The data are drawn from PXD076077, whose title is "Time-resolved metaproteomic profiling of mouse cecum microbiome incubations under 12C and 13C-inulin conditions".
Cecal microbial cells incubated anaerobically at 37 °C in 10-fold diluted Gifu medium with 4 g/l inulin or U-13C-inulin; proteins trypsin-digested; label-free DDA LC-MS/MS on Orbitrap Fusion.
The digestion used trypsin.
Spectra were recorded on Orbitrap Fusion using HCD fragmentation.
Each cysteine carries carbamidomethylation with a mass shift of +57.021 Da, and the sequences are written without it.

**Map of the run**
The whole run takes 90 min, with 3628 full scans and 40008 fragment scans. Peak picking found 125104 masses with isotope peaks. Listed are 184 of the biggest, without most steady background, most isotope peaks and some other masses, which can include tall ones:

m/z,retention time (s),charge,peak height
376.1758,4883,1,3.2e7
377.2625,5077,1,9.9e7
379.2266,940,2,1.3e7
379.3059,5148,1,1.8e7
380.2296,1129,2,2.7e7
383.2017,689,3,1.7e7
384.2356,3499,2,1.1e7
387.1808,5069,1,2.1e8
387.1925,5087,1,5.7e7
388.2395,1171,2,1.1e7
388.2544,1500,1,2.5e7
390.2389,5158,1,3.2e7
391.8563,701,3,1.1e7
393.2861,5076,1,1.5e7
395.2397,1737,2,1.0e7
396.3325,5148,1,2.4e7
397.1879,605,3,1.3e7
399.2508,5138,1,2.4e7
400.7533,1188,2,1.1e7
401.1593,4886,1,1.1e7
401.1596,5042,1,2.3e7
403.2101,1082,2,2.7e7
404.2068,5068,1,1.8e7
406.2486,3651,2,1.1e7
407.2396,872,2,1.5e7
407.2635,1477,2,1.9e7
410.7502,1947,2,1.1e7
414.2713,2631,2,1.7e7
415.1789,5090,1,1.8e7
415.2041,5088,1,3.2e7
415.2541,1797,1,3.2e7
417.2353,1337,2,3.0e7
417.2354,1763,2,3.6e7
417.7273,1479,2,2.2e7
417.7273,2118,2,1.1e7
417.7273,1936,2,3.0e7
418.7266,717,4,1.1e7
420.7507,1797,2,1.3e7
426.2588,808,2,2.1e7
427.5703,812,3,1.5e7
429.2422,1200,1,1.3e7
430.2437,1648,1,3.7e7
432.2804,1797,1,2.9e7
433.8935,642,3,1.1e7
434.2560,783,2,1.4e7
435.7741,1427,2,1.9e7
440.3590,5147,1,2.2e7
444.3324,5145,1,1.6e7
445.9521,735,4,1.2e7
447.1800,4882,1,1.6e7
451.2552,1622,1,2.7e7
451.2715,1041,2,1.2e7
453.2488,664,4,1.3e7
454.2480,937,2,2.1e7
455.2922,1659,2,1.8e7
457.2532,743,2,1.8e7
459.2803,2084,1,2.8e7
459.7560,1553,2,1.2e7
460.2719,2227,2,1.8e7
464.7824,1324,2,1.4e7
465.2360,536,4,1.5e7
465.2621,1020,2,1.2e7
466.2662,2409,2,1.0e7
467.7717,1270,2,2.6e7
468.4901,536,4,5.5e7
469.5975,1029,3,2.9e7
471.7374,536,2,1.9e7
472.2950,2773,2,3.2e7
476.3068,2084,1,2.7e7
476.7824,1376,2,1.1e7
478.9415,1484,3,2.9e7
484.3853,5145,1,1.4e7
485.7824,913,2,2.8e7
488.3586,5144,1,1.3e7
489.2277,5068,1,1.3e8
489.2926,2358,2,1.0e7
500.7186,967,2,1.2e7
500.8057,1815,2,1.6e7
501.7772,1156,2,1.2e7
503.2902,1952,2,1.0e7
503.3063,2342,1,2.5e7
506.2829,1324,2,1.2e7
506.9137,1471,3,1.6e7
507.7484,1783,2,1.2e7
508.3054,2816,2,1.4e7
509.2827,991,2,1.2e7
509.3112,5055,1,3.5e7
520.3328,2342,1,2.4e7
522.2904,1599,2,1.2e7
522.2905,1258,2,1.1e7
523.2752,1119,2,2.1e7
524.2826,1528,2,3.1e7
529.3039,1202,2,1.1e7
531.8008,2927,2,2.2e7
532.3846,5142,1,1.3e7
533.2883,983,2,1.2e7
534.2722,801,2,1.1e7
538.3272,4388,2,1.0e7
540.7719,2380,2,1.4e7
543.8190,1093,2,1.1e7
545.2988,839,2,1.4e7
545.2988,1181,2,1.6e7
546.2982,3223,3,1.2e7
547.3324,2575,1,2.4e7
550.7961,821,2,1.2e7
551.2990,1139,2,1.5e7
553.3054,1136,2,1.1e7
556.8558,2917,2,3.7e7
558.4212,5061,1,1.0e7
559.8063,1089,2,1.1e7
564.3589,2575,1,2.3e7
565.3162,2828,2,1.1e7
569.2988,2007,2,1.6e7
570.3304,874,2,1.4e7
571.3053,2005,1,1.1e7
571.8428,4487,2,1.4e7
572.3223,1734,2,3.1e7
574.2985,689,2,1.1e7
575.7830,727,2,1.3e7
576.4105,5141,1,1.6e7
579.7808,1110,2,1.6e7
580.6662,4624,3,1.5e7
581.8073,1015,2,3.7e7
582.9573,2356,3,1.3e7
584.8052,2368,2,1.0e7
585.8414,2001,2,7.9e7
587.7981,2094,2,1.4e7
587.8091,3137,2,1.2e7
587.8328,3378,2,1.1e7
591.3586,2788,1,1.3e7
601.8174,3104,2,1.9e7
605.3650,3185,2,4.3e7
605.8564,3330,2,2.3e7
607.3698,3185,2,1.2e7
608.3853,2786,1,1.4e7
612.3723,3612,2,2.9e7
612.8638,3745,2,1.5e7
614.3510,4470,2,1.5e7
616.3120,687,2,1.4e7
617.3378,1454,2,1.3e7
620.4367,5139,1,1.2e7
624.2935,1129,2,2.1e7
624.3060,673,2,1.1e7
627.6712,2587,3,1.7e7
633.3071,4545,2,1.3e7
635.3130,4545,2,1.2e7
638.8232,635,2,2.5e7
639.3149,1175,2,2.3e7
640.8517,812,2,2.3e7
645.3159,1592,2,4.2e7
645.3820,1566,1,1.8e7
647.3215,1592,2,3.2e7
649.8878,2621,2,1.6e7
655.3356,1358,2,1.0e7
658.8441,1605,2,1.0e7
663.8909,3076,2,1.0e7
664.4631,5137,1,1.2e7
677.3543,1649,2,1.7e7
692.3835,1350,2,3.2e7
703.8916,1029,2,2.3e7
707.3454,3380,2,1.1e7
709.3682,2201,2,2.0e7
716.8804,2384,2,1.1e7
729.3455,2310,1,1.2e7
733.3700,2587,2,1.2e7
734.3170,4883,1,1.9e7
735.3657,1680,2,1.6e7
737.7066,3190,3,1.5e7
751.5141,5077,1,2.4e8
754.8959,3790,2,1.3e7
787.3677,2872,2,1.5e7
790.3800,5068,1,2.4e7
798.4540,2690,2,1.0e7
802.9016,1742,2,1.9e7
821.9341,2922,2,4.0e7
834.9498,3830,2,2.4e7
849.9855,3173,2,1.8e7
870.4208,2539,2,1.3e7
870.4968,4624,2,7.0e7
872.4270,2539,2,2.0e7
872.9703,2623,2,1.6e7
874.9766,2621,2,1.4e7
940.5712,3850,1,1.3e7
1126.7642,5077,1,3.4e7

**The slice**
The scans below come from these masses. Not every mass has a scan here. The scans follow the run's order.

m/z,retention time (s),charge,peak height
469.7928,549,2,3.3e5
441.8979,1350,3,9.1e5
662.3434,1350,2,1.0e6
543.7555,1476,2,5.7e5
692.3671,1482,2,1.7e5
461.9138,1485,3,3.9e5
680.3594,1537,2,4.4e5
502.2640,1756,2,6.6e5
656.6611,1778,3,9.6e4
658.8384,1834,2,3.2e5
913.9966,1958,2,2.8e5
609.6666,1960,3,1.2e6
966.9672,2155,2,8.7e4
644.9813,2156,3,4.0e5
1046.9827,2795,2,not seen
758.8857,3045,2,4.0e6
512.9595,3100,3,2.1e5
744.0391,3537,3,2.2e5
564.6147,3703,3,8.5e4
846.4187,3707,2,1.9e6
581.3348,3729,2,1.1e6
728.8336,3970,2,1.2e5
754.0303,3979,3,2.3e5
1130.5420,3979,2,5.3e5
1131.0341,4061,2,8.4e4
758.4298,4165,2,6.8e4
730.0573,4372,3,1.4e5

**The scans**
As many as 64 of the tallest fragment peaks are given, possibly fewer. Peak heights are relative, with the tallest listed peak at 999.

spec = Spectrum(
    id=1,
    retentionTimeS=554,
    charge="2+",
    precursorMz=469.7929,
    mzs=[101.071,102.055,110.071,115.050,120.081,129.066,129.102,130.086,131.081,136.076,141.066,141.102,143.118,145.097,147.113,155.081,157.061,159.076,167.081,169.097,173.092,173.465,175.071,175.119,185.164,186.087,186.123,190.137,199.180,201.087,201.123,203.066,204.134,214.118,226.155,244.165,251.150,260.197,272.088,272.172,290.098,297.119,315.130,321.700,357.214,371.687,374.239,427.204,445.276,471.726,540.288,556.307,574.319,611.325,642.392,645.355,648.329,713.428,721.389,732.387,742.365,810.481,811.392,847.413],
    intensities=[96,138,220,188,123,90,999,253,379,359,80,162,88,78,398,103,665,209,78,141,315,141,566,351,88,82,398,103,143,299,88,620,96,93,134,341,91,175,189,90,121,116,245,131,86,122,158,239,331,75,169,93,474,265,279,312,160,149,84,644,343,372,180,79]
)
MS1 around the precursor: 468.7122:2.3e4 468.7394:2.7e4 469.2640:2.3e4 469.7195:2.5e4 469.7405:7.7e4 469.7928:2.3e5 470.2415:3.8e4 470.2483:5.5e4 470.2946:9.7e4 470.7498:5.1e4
Marked peaks: 175.119 (y1), 642.392 (y6), 321.700 (y6 2+), 713.428 (y7), 357.214 (y7 2+), 810.481 (y8), 226.155 (b2)
Ranking:
  KPAPITGVR, 90%

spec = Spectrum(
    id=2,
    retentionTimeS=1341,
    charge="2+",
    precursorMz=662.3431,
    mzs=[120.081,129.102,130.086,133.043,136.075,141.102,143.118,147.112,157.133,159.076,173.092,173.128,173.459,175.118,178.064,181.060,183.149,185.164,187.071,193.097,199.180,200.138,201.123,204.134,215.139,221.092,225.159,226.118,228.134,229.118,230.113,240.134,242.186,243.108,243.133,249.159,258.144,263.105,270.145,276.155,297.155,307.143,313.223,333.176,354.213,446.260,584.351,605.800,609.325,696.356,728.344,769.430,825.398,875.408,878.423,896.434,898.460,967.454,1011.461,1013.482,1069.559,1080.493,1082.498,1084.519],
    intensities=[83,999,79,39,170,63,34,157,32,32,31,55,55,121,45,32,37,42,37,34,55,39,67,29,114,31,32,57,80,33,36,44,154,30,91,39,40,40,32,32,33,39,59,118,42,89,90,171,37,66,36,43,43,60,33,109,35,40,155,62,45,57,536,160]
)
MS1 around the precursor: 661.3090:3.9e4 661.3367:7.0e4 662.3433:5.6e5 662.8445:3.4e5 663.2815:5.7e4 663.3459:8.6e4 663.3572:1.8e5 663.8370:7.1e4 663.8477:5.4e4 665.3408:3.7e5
Marked peaks: 147.112 (y1), 276.155 (y2), 333.176 (y3), 446.260 (y4), 609.325 (y5), 696.356 (y6), 825.398 (y7), 896.434 (y8), 1011.461 (y9), 1082.498 (y10), 605.800 (y11 2+), 242.186 (b2), 313.223 (b3), 878.423 (b8), 129.102 (y1-H2O), 130.086 (y1-NH3), 258.144 (y2-H2O), 225.159 (b2-NH3), 136.075 (Y immonium)
Ranking:
  LKADAESYLGEK, 99%

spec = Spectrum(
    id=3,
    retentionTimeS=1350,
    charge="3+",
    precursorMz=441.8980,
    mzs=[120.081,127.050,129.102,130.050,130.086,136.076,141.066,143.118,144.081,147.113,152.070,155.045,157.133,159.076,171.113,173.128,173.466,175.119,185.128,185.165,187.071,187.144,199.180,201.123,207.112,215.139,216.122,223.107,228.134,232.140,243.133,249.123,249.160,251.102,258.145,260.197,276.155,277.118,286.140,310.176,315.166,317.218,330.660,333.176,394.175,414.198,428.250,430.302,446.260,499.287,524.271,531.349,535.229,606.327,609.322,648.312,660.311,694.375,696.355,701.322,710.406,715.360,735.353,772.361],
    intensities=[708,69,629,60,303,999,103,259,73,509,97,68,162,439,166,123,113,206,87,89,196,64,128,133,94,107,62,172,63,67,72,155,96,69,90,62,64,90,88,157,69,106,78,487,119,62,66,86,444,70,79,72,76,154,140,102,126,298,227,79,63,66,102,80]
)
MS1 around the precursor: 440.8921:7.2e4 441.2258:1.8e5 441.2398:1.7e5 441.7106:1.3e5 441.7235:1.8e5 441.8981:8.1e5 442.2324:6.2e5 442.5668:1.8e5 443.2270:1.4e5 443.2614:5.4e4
The same neutral mass as scan 2, in a different charge state and at about the same time. Shared peaks include scan 2's y1, y2, y3, y4, y5 and y6.
Marked peaks: 147.113 (y1), 276.155 (y2), 333.176 (y3), 446.260 (y4), 609.322 (y5), 696.355 (y6), 428.250 (b4), 499.287 (b5), 715.360 (b7), 129.102 (y1-H2O), 130.086 (y1-NH3), 258.145 (y2-H2O), 315.166 (y3-H2O), 136.076 (Y immonium)
Ranking:
  LKADAESYLGEK, 99%

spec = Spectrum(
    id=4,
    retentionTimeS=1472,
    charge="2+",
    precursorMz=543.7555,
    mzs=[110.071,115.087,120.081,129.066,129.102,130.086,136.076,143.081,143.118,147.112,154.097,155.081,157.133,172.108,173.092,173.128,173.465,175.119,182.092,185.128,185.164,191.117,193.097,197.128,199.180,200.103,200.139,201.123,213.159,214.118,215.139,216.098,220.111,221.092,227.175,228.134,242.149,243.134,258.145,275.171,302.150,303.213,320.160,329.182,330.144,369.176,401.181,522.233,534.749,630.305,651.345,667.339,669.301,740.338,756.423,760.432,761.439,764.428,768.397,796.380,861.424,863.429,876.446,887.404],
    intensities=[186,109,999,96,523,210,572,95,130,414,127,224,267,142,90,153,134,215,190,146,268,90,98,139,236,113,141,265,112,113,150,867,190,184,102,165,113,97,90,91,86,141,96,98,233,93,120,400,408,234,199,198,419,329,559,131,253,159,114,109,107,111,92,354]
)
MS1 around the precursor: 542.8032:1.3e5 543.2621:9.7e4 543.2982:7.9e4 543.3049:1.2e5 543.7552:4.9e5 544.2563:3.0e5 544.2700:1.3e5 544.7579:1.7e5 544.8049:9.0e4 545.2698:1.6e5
Marked peaks: 147.112 (y1), 522.233 (y5), 669.301 (y6), 740.338 (y7), 887.404 (y8), 200.103 (b2), 129.102 (y1-H2O), 130.086 (y1-NH3), 182.092 (b2-H2O), 330.144 (b3-NH3), 401.181 (b4-NH3), 172.108 (a2), 534.749 (p-H2O 2+), 120.081 (F immonium)
Ranking:
  QAFAFGCGTK, 99%

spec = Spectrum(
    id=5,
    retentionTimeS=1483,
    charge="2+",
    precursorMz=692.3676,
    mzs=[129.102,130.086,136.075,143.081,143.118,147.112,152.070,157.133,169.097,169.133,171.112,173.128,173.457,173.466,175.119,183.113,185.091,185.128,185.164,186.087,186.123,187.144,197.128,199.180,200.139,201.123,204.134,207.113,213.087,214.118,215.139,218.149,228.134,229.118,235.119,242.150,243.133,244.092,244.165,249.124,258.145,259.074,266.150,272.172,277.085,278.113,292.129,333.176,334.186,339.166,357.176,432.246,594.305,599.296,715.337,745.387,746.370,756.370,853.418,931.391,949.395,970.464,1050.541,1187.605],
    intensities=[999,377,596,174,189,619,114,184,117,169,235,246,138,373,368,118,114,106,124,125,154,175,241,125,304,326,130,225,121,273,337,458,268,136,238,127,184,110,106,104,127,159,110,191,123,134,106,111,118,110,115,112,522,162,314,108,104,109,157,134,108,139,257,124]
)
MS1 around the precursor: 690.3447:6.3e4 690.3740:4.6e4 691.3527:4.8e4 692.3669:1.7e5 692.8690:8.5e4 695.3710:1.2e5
Marked peaks: 147.112 (y1), 218.149 (y2), 333.176 (y3), 432.246 (y4), 1050.541 (y10), 1187.605 (y11), 594.305 (y11 2+), 197.128 (b2), 334.186 (b3), 853.418 (b8), 129.102 (y1-H2O), 130.086 (y1-NH3), 200.139 (y2-H2O), 201.123 (y2-NH3), 169.133 (a2), 136.075 (Y immonium)
Ranking:
  VPHGEYGIVVDAK, 99%

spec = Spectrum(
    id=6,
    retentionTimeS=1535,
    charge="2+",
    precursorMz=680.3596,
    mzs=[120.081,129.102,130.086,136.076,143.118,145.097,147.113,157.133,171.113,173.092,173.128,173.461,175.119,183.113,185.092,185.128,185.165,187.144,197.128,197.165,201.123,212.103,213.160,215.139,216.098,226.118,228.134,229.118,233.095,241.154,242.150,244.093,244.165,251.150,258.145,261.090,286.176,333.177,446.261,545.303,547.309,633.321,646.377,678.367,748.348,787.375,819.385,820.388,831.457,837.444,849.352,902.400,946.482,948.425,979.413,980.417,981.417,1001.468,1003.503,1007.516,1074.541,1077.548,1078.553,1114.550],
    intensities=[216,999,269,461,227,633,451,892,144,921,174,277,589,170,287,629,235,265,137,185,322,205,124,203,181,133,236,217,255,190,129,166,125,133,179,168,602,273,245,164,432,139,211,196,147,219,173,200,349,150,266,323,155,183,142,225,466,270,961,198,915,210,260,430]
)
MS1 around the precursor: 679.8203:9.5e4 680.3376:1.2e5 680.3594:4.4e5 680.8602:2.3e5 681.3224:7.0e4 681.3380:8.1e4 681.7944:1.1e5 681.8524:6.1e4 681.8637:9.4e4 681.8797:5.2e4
Marked peaks: 147.113 (y1), 333.177 (y3), 446.261 (y4), 547.309 (y5), 646.377 (y6), 831.457 (y8), 946.482 (y9), 1003.503 (y10), 1074.541 (y11), 173.092 (b2), 286.176 (b3), 129.102 (y1-H2O), 130.086 (y1-NH3), 258.145 (y2-H2O), 145.097 (a2), 242.150 (IAG internal), 244.093 (AGD internal)
Ranking:
  TAIAGDGQVTLGEK, 99%

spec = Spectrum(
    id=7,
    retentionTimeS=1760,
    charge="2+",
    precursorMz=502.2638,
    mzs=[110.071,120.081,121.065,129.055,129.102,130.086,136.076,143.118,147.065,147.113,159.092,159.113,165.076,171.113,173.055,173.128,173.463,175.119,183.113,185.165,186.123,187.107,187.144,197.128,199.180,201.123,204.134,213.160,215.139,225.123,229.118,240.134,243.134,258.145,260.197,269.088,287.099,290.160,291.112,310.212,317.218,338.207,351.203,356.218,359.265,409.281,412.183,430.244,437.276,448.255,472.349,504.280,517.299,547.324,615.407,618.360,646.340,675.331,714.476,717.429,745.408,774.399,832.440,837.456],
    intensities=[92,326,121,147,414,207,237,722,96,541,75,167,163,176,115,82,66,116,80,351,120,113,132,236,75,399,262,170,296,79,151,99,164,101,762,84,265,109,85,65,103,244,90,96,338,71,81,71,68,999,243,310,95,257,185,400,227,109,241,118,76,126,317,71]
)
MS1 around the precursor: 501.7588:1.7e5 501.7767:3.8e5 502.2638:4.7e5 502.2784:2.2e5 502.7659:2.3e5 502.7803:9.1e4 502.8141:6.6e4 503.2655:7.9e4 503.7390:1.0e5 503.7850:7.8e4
Marked peaks: 147.113 (y1), 204.134 (y2), 351.203 (y3), 448.255 (y4), 547.324 (y5), 618.360 (y6), 717.429 (y7), 173.055 (b2), 287.099 (b3), 129.102 (y1-H2O), 130.086 (y1-NH3), 186.123 (y2-H2O), 187.107 (y2-NH3), 430.244 (y4-H2O), 269.088 (b3-H2O), 120.081 (F immonium)
Ranking:
  DGNVAVPFGK, 99%

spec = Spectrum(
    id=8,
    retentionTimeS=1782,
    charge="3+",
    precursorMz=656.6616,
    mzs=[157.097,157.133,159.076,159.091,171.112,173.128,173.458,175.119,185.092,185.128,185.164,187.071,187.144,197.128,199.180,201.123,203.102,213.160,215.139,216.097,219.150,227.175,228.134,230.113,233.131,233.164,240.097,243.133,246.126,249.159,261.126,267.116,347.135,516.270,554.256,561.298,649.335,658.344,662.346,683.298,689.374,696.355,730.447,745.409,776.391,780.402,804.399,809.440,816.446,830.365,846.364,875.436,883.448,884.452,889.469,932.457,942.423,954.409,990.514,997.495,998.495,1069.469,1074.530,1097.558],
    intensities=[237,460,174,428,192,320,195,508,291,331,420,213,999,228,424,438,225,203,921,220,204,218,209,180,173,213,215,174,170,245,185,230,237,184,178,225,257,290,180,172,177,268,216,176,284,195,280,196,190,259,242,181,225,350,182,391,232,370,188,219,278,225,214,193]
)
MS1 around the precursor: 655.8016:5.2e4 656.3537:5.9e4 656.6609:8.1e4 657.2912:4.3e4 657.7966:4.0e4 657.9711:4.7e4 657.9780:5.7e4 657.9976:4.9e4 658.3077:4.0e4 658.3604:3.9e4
Marked peaks: 175.119 (y1), 561.298 (y5), 662.346 (y6), 776.391 (y7), 889.469 (y8), 990.514 (y9), 883.448 (y16 2+), 203.102 (b2), 185.092 (b2-H2O)
Ranking:
  TTEQEGGKFTINTGDTIR, 90%

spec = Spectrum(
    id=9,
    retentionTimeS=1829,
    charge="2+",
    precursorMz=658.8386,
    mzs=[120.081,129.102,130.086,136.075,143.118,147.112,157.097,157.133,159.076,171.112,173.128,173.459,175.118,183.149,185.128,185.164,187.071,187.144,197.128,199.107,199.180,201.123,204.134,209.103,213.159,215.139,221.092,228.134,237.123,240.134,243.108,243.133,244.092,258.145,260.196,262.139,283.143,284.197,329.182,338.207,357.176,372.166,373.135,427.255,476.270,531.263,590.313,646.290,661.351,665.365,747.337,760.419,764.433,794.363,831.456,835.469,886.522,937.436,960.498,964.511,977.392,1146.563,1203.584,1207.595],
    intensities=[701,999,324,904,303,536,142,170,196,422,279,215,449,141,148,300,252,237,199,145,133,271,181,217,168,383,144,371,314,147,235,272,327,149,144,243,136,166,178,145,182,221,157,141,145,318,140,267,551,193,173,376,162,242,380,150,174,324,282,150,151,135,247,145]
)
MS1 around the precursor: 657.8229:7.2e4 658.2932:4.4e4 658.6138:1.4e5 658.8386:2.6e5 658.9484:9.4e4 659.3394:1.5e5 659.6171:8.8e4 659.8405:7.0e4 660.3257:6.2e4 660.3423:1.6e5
Marked peaks: 147.112 (y1), 262.139 (y2), 476.270 (y4), 590.313 (y5), 661.351 (y6), 760.419 (y7), 831.456 (y8), 960.498 (y9), 1146.563 (y11), 1203.584 (y12), 171.112 (b2), 228.134 (b3), 357.176 (b4), 129.102 (y1-H2O), 130.086 (y1-NH3), 143.118 (a2), 329.182 (a4), 244.092 (GGE internal), 373.135 (GGEE internal)
Ranking:
  LGGEEAVANTLDK, 99%

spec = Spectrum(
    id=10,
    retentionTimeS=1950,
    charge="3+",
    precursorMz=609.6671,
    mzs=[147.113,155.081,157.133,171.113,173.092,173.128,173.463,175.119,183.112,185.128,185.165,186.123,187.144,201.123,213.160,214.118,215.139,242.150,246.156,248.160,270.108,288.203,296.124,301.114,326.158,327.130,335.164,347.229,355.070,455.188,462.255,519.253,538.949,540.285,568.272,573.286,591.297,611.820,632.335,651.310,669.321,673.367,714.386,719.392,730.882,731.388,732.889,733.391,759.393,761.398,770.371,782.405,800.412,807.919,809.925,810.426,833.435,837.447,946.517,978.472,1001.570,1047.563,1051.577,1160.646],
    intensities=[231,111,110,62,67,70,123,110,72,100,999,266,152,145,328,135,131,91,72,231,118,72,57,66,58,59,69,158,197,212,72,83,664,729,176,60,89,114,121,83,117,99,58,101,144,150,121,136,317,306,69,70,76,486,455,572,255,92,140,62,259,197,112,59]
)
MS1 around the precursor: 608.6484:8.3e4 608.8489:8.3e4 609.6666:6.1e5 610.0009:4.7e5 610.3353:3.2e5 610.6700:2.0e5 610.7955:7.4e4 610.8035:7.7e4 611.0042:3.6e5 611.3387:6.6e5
Marked peaks: 147.113 (y1), 248.160 (y2), 347.229 (y3), 462.255 (y4), 591.297 (y5), 719.392 (y6), 833.435 (y7), 946.517 (y8), 1047.563 (y9), 1160.646 (y10), 673.367 (y12 2+), 730.882 (y13 2+), 759.393 (y14 2+), 807.919 (y15 2+), 538.949 (y15 3+), 213.160 (b2), 573.286 (y5-H2O), 185.165 (a2), 270.108 (PGD internal), 301.114 (DGQ internal), 327.130 (PGDG internal), 455.188 (PGDGQ internal), 568.272 (PGDGQI internal), 731.388 (y13 2+ 13C)
Ranking:
  LVPGDGQITINKEDVTK, 99%

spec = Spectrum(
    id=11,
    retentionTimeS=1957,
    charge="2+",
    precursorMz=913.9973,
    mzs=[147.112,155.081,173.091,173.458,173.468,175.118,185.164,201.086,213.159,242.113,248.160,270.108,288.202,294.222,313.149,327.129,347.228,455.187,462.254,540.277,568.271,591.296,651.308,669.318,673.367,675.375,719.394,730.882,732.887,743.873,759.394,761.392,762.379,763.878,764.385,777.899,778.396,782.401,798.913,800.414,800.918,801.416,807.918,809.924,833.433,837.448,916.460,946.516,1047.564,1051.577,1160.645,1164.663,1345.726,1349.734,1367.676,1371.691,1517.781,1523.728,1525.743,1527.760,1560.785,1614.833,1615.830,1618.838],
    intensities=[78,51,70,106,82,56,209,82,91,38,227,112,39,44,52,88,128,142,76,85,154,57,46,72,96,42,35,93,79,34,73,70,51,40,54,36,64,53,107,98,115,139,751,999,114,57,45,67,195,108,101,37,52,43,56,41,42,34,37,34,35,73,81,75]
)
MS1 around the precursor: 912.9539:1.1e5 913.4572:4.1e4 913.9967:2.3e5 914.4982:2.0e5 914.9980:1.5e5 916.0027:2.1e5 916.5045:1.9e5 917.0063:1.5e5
Same neutral mass as scan 10, in a different charge state and at about the same time. Shared peaks include scan 10's y7, y8, y9, y10, y12 2+, y13 2+, y14 2+ and y15 2+.
Marked peaks: 147.112 (y1), 248.160 (y2), 347.228 (y3), 462.254 (y4), 591.296 (y5), 719.394 (y6), 833.433 (y7), 946.516 (y8), 1047.564 (y9), 1160.645 (y10), 1345.726 (y12), 673.367 (y12 2+), 730.882 (y13 2+), 1517.781 (y14), 759.394 (y14 2+), 1614.833 (y15), 807.918 (y15 2+), 213.159 (b2), 798.913 (y15-H2O 2+), 185.164 (a2), 155.081 (PG internal), 270.108 (PGD internal), 327.129 (PGDG internal), 455.187 (PGDGQ internal), 568.271 (PGDGQI internal), 1615.830 (y15 13C)
Ranking:
  LVPGDGQITINKEDVTK, 99%

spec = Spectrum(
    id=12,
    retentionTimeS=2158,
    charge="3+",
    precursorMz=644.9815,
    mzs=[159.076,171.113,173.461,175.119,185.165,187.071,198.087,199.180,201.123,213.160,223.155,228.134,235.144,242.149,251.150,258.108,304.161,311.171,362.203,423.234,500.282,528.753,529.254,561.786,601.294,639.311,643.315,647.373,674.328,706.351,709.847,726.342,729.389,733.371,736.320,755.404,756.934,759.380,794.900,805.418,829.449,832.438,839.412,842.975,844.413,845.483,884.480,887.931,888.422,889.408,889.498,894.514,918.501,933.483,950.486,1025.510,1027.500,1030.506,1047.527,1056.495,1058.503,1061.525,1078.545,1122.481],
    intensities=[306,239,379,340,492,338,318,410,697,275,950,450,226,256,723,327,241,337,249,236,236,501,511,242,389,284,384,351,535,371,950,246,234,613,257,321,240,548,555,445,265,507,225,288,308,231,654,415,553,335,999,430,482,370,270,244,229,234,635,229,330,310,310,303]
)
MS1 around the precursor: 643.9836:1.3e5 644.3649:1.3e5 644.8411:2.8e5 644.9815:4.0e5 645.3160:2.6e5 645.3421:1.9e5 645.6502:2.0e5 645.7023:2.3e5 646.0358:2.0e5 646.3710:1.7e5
Marked peaks: 175.119 (y1), 304.161 (y2), 601.294 (y5), 729.389 (y6), 844.413 (y7), 674.328 (y11 2+), 709.847 (y12 2+), 759.380 (y13 2+), 794.900 (y14 2+), 887.931 (y16 2+), 159.076 (b2), 198.087 (b3-H2O), 639.311 (p-NH3 3+), 242.149 (AVA internal), 258.108 (GEA internal)
Ranking:
  GTGEAVAFENIDKAPEER, 99%

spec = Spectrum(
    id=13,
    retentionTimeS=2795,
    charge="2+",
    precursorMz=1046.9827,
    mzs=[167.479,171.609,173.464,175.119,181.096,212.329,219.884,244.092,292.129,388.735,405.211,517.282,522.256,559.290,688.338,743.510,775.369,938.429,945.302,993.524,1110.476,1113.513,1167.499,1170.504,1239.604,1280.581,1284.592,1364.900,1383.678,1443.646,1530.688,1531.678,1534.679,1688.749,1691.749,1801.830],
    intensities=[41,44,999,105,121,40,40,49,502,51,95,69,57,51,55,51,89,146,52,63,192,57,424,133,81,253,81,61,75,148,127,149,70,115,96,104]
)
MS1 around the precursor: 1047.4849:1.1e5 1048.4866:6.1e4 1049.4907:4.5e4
Marked peaks: 175.119 (y1), 688.338 (y6), 775.369 (y7), 938.429 (y8), 1110.476 (y10), 1167.499 (y11), 1280.581 (y12), 1443.646 (y13), 1530.688 (y14), 1688.749 (y16), 1801.830 (y17), 292.129 (b2), 405.211 (b3), 1531.678 (y14 13C)
Ranking:
  YQLSASYLGGDYSAANQER, 99%

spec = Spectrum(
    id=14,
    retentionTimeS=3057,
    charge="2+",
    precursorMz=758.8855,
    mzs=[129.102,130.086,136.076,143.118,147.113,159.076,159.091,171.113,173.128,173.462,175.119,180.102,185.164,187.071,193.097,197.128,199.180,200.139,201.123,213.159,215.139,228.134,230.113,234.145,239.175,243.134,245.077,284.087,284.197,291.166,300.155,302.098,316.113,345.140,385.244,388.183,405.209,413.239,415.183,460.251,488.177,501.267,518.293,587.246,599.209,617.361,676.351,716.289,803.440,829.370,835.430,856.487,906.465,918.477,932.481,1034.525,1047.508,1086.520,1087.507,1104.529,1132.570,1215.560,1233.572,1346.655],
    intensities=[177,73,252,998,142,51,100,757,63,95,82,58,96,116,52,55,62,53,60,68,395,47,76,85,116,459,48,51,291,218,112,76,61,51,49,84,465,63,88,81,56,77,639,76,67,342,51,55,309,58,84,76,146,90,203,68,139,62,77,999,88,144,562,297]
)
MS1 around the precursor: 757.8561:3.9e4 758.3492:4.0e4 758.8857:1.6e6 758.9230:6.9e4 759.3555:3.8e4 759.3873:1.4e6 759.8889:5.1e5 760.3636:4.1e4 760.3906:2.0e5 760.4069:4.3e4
Marked peaks: -
Ranking: unidentified

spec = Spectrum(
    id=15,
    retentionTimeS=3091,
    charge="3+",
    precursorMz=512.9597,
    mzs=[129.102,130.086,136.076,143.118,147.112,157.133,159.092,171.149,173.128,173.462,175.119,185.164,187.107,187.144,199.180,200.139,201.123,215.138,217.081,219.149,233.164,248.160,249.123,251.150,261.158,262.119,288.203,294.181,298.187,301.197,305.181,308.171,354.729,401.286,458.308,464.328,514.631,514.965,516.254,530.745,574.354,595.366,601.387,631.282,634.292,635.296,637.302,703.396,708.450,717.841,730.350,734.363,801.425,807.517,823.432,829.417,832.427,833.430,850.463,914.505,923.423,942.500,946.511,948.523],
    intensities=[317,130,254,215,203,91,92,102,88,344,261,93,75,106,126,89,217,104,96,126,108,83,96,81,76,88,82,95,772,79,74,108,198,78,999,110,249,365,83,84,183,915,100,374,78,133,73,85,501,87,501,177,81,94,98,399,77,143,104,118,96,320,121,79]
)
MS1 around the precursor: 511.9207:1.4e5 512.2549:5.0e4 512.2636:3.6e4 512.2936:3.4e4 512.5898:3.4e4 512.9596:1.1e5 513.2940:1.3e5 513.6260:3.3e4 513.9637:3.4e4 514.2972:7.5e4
Marked peaks: 175.119 (y1), 288.203 (y2), 401.286 (y3), 458.308 (y4), 595.366 (y5), 298.187 (y5 2+), 708.450 (y6), 354.729 (y6 2+), 807.517 (y7), 516.254 (b4), 631.282 (b5), 730.350 (b6), 829.417 (b7), 942.500 (b8), 801.425 (a7), 914.505 (a8), 251.150 (LH internal), 308.171 (LHG internal)
Ranking:
  RPFDDVVLHGLIR, 99%

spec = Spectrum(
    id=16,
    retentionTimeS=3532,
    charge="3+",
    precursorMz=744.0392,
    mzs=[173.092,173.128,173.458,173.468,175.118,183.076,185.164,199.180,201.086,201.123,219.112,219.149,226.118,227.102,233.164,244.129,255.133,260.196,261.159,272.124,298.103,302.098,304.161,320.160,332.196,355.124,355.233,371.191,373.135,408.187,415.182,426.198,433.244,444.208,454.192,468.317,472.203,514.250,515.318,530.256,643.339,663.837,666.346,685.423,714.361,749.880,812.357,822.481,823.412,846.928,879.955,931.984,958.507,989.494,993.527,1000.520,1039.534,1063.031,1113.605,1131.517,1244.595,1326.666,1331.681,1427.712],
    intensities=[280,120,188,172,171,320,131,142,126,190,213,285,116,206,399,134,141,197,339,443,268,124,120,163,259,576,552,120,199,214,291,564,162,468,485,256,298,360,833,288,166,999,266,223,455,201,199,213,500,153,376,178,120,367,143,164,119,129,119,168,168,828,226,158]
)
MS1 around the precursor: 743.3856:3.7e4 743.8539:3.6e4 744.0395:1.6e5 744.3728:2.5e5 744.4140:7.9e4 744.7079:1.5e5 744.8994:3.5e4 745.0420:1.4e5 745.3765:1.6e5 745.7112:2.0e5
Marked peaks: 260.196 (y2), 515.318 (y5), 685.423 (y7), 822.481 (y8), 1326.666 (y12), 663.837 (y12 2+), 1427.712 (y13), 714.361 (y13 2+), 749.880 (y14 2+), 823.412 (y15 2+), 879.955 (y16 2+), 201.086 (b2), 373.135 (b4), 472.203 (b5), 201.123 (y4-NH3 2+), 183.076 (b2-H2O), 298.103 (b3-H2O), 355.124 (b4-H2O), 454.192 (b5-H2O), 173.092 (a2), 444.208 (a5), 219.112 (FA internal), 227.102 (PE internal), 233.164 (IF-CO internal), 261.159 (IF internal), 272.124 (DGV internal), 320.160 (FAT internal), 332.196 (IFA internal), 433.244 (IFAT internal)
Ranking:
  EADGVIFATPEYDHGIPSALK, 99%

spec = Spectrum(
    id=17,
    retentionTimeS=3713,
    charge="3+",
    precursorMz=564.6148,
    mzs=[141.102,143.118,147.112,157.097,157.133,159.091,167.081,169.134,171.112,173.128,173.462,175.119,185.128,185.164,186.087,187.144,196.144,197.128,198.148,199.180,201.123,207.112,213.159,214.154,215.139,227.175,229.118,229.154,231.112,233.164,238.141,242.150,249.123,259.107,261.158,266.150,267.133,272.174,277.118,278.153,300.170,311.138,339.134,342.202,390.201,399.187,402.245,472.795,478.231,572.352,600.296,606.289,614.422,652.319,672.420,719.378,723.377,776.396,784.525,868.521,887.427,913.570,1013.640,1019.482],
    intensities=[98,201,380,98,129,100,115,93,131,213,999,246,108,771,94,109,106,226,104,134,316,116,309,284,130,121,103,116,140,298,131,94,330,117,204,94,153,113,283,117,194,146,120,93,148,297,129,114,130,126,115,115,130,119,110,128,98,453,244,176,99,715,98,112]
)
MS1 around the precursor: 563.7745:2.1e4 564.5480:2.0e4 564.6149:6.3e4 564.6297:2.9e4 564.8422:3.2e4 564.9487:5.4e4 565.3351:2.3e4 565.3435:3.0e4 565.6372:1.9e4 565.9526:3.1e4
Marked peaks: 147.112 (y1), 278.153 (y2), 478.231 (y4), 606.289 (y5), 719.378 (y6), 776.396 (y7), 1019.482 (y9), 277.118 (b2), 390.201 (b3), 887.427 (y8-NH3), 259.107 (b2-H2O), 249.123 (a2)
Ranking:
  EFIPSVDQGLQEAMK, 99%

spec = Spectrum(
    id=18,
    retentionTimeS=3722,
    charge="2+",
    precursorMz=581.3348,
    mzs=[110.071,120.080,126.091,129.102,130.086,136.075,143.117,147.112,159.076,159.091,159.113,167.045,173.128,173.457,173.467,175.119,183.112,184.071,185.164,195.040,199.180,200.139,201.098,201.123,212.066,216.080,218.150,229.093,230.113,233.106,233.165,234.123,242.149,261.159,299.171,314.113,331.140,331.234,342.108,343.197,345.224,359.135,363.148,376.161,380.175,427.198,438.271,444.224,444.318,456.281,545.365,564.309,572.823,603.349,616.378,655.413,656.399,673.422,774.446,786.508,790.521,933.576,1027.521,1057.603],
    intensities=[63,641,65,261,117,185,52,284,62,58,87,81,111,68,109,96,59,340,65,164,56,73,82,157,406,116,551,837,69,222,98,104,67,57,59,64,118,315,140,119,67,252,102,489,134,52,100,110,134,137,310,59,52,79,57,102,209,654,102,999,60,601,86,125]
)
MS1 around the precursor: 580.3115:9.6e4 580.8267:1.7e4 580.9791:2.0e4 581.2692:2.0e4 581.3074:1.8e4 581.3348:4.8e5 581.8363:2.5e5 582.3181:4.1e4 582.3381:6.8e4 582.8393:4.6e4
Marked peaks: 147.112 (y1), 218.150 (y2), 331.234 (y3), 444.318 (y4), 545.365 (y5), 673.422 (y6), 786.508 (y7), 933.576 (y8), 229.093 (b2), 376.161 (b3), 129.102 (y1-H2O), 130.086 (y1-NH3), 200.139 (y2-H2O), 201.123 (y2-NH3), 655.413 (y6-H2O), 656.399 (y6-NH3), 212.066 (b2-NH3), 359.135 (b3-NH3), 201.098 (a2), 572.823 (p-NH3 2+), 230.113 (QT internal), 233.165 (FL-CO internal), 242.149 (LQ internal), 261.159 (FL internal), 343.197 (LQT internal), 456.281 (LQTL internal), 120.080 (F immonium)
Ranking:
  NNFLQTLIAK, 99%

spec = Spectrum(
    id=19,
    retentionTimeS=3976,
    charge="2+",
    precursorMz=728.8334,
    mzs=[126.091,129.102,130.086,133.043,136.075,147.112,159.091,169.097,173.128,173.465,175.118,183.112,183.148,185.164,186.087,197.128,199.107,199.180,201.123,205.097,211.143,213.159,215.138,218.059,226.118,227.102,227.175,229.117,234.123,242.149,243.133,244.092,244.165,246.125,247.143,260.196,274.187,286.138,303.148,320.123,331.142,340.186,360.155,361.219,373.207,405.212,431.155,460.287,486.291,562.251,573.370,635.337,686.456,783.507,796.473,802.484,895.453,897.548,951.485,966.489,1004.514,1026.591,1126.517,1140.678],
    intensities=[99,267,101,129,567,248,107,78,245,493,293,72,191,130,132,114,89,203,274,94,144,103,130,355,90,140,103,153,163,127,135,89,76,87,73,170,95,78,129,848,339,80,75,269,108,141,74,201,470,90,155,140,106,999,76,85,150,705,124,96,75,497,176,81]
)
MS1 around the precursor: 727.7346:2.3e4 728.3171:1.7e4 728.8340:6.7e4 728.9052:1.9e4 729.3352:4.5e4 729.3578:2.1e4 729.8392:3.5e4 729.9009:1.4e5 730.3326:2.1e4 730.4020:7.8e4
Marked peaks: 147.112 (y1), 260.196 (y2), 486.291 (y4), 895.453 (y7), 966.489 (y8), 1126.517 (y9), 218.059 (b2), 331.142 (b3), 129.102 (y1-H2O), 130.086 (y1-NH3), 133.043 (a1), 303.148 (a3)
Ranking:
  CGICAFFDPELK, 99%

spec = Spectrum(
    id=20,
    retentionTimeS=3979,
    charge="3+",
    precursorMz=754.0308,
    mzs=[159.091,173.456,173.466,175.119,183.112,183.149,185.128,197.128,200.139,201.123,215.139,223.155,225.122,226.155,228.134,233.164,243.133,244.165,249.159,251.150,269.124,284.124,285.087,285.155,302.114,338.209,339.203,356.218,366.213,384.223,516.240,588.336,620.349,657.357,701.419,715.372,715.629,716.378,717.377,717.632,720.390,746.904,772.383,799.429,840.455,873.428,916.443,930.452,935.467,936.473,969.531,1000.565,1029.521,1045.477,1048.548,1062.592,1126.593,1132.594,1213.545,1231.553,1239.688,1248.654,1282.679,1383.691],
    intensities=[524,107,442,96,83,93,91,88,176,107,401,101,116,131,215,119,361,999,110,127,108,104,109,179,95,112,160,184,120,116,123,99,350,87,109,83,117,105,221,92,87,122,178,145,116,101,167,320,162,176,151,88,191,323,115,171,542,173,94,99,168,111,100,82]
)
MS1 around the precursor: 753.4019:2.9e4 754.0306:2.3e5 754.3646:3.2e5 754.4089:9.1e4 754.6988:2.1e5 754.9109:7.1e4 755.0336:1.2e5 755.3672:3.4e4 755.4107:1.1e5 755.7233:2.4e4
Marked peaks: 244.165 (y2), 657.357 (y6), 772.383 (y7), 873.428 (y8), 930.452 (y9), 1045.477 (y10), 1231.553 (y11), 243.133 (b2), 356.218 (b3), 916.443 (b9), 1029.521 (b10), 226.155 (y2-H2O), 1213.545 (y11-H2O), 225.122 (b2-H2O), 338.209 (b3-H2O), 215.139 (a2), 228.134 (GGL internal), 284.124 (GPE internal), 285.155 (NGI internal), 159.091 (W immonium)
Ranking:
  EILYGPEGGLWDGTDENGIPK, 99%

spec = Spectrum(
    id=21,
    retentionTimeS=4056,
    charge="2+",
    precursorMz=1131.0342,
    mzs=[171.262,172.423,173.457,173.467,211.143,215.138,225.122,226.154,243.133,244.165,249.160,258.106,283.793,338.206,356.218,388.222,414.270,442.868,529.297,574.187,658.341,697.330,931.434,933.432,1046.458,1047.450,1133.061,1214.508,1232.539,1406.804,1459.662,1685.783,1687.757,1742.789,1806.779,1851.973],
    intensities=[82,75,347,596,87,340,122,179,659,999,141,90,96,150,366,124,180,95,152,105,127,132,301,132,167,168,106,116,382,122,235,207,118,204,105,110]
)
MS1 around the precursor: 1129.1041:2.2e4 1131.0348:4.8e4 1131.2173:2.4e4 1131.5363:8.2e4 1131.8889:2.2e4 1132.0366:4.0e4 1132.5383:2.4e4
Relative to scan 20, this peptide measures about 0.98 Da heavier. Shared peaks include scan 20's b2, b3 and y2. Shifted by that mass: that scan's y6 to 658.341, y9 to 931.434, y10 to 1046.458, y11 to 1232.539.
Marked peaks: 244.165 (y2), 414.270 (y4), 529.297 (y5), 658.341 (y6), 931.434 (y9), 1046.458 (y10), 1232.539 (y11), 1459.662 (y14), 1742.789 (y17), 243.133 (b2), 356.218 (b3), 226.154 (y2-H2O), 225.122 (b2-H2O), 338.206 (b3-H2O), 215.138 (a2), 211.143 (IP internal)
Ranking:
  EILYGPEGGLWDGTDEN(deam)GIPK, 99%

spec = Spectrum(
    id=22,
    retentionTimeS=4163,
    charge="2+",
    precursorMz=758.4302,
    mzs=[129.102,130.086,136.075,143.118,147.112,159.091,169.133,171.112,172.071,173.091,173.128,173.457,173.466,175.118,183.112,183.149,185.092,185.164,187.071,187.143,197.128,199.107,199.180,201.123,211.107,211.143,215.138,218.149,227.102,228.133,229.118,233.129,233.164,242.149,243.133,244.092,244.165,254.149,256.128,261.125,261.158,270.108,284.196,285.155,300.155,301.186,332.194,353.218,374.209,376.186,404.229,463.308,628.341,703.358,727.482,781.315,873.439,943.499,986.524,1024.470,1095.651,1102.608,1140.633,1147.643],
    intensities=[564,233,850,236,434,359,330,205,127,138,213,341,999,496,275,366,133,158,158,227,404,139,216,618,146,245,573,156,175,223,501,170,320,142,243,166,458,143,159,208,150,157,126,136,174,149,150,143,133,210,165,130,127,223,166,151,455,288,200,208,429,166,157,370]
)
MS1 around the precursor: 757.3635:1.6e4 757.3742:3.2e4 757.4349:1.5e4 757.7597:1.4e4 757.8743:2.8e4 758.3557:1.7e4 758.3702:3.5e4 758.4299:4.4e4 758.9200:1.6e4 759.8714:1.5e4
Marked peaks: 175.118 (y1), 628.341 (y6), 873.439 (y9), 986.524 (y10)
Ranking:
  VVFALLSGTGPDALR, 90%

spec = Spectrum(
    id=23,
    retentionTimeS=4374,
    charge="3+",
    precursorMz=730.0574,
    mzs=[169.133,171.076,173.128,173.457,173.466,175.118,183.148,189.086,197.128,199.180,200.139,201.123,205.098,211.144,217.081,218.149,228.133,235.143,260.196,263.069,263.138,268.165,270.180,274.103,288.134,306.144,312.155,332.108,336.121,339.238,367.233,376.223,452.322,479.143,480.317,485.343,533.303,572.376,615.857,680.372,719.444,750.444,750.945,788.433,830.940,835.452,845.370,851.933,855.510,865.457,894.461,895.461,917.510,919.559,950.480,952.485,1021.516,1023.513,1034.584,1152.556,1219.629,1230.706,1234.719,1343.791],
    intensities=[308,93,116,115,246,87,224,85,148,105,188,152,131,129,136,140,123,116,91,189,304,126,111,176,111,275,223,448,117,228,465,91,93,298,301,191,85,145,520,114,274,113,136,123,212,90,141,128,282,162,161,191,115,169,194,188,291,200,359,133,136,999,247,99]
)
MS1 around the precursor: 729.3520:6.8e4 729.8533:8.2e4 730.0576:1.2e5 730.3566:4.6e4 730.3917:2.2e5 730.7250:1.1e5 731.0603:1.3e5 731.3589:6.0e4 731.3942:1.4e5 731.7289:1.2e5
Marked peaks: 485.343 (y4), 572.376 (y5), 719.444 (y6), 919.559 (y8), 1034.584 (y9), 1230.706 (y11), 615.857 (y11 2+), 1343.791 (y12), 750.444 (y14 2+), 855.510 (y16 2+), 217.081 (b2), 332.108 (b3), 479.143 (b4), 845.370 (b8), 189.086 (a2), 268.165 (PIG internal), 270.180 (IGV internal), 312.155 (PVD internal), 339.238 (PIK internal), 367.233 (PIGV internal), 480.317 (PIGVI internal), 750.945 (y14 2+ 13C)
Ranking:
  TDDM(ox)PIGVIPVDSLFSPIKK, 98%

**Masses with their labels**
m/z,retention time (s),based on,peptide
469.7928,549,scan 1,KPAPITGVR
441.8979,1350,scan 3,LKADAESYLGEK
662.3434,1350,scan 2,LKADAESYLGEK
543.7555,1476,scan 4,QAFAFGCGTK
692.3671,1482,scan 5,VPHGEYGIVVDAK
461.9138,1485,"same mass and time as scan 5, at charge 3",VPHGEYGIVVDAK
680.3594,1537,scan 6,TAIAGDGQVTLGEK
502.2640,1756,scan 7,DGNVAVPFGK
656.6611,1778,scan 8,TTEQEGGKFTINTGDTIR
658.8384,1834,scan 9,LGGEEAVANTLDK
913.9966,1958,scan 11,LVPGDGQITINKEDVTK
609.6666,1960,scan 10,LVPGDGQITINKEDVTK
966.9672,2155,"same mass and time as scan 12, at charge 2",GTGEAVAFENIDKAPEER
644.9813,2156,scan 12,GTGEAVAFENIDKAPEER
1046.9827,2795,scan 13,YQLSASYLGGDYSAANQER
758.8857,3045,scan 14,unknown
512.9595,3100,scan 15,RPFDDVVLHGLIR
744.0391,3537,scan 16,EADGVIFATPEYDHGIPSALK
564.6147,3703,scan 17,EFIPSVDQGLQEAMK
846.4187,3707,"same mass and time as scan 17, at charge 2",EFIPSVDQGLQEAMK
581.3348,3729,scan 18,NNFLQTLIAK
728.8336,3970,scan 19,CGICAFFDPELK
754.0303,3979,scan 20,EILYGPEGGLWDGTDENGIPK
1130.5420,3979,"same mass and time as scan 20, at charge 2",EILYGPEGGLWDGTDENGIPK
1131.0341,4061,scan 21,EILYGPEGGLWDGTDEN(deam)GIPK
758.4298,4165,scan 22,VVFALLSGTGPDALR
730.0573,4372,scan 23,TDDM(ox)PIGVIPVDSLFSPIKK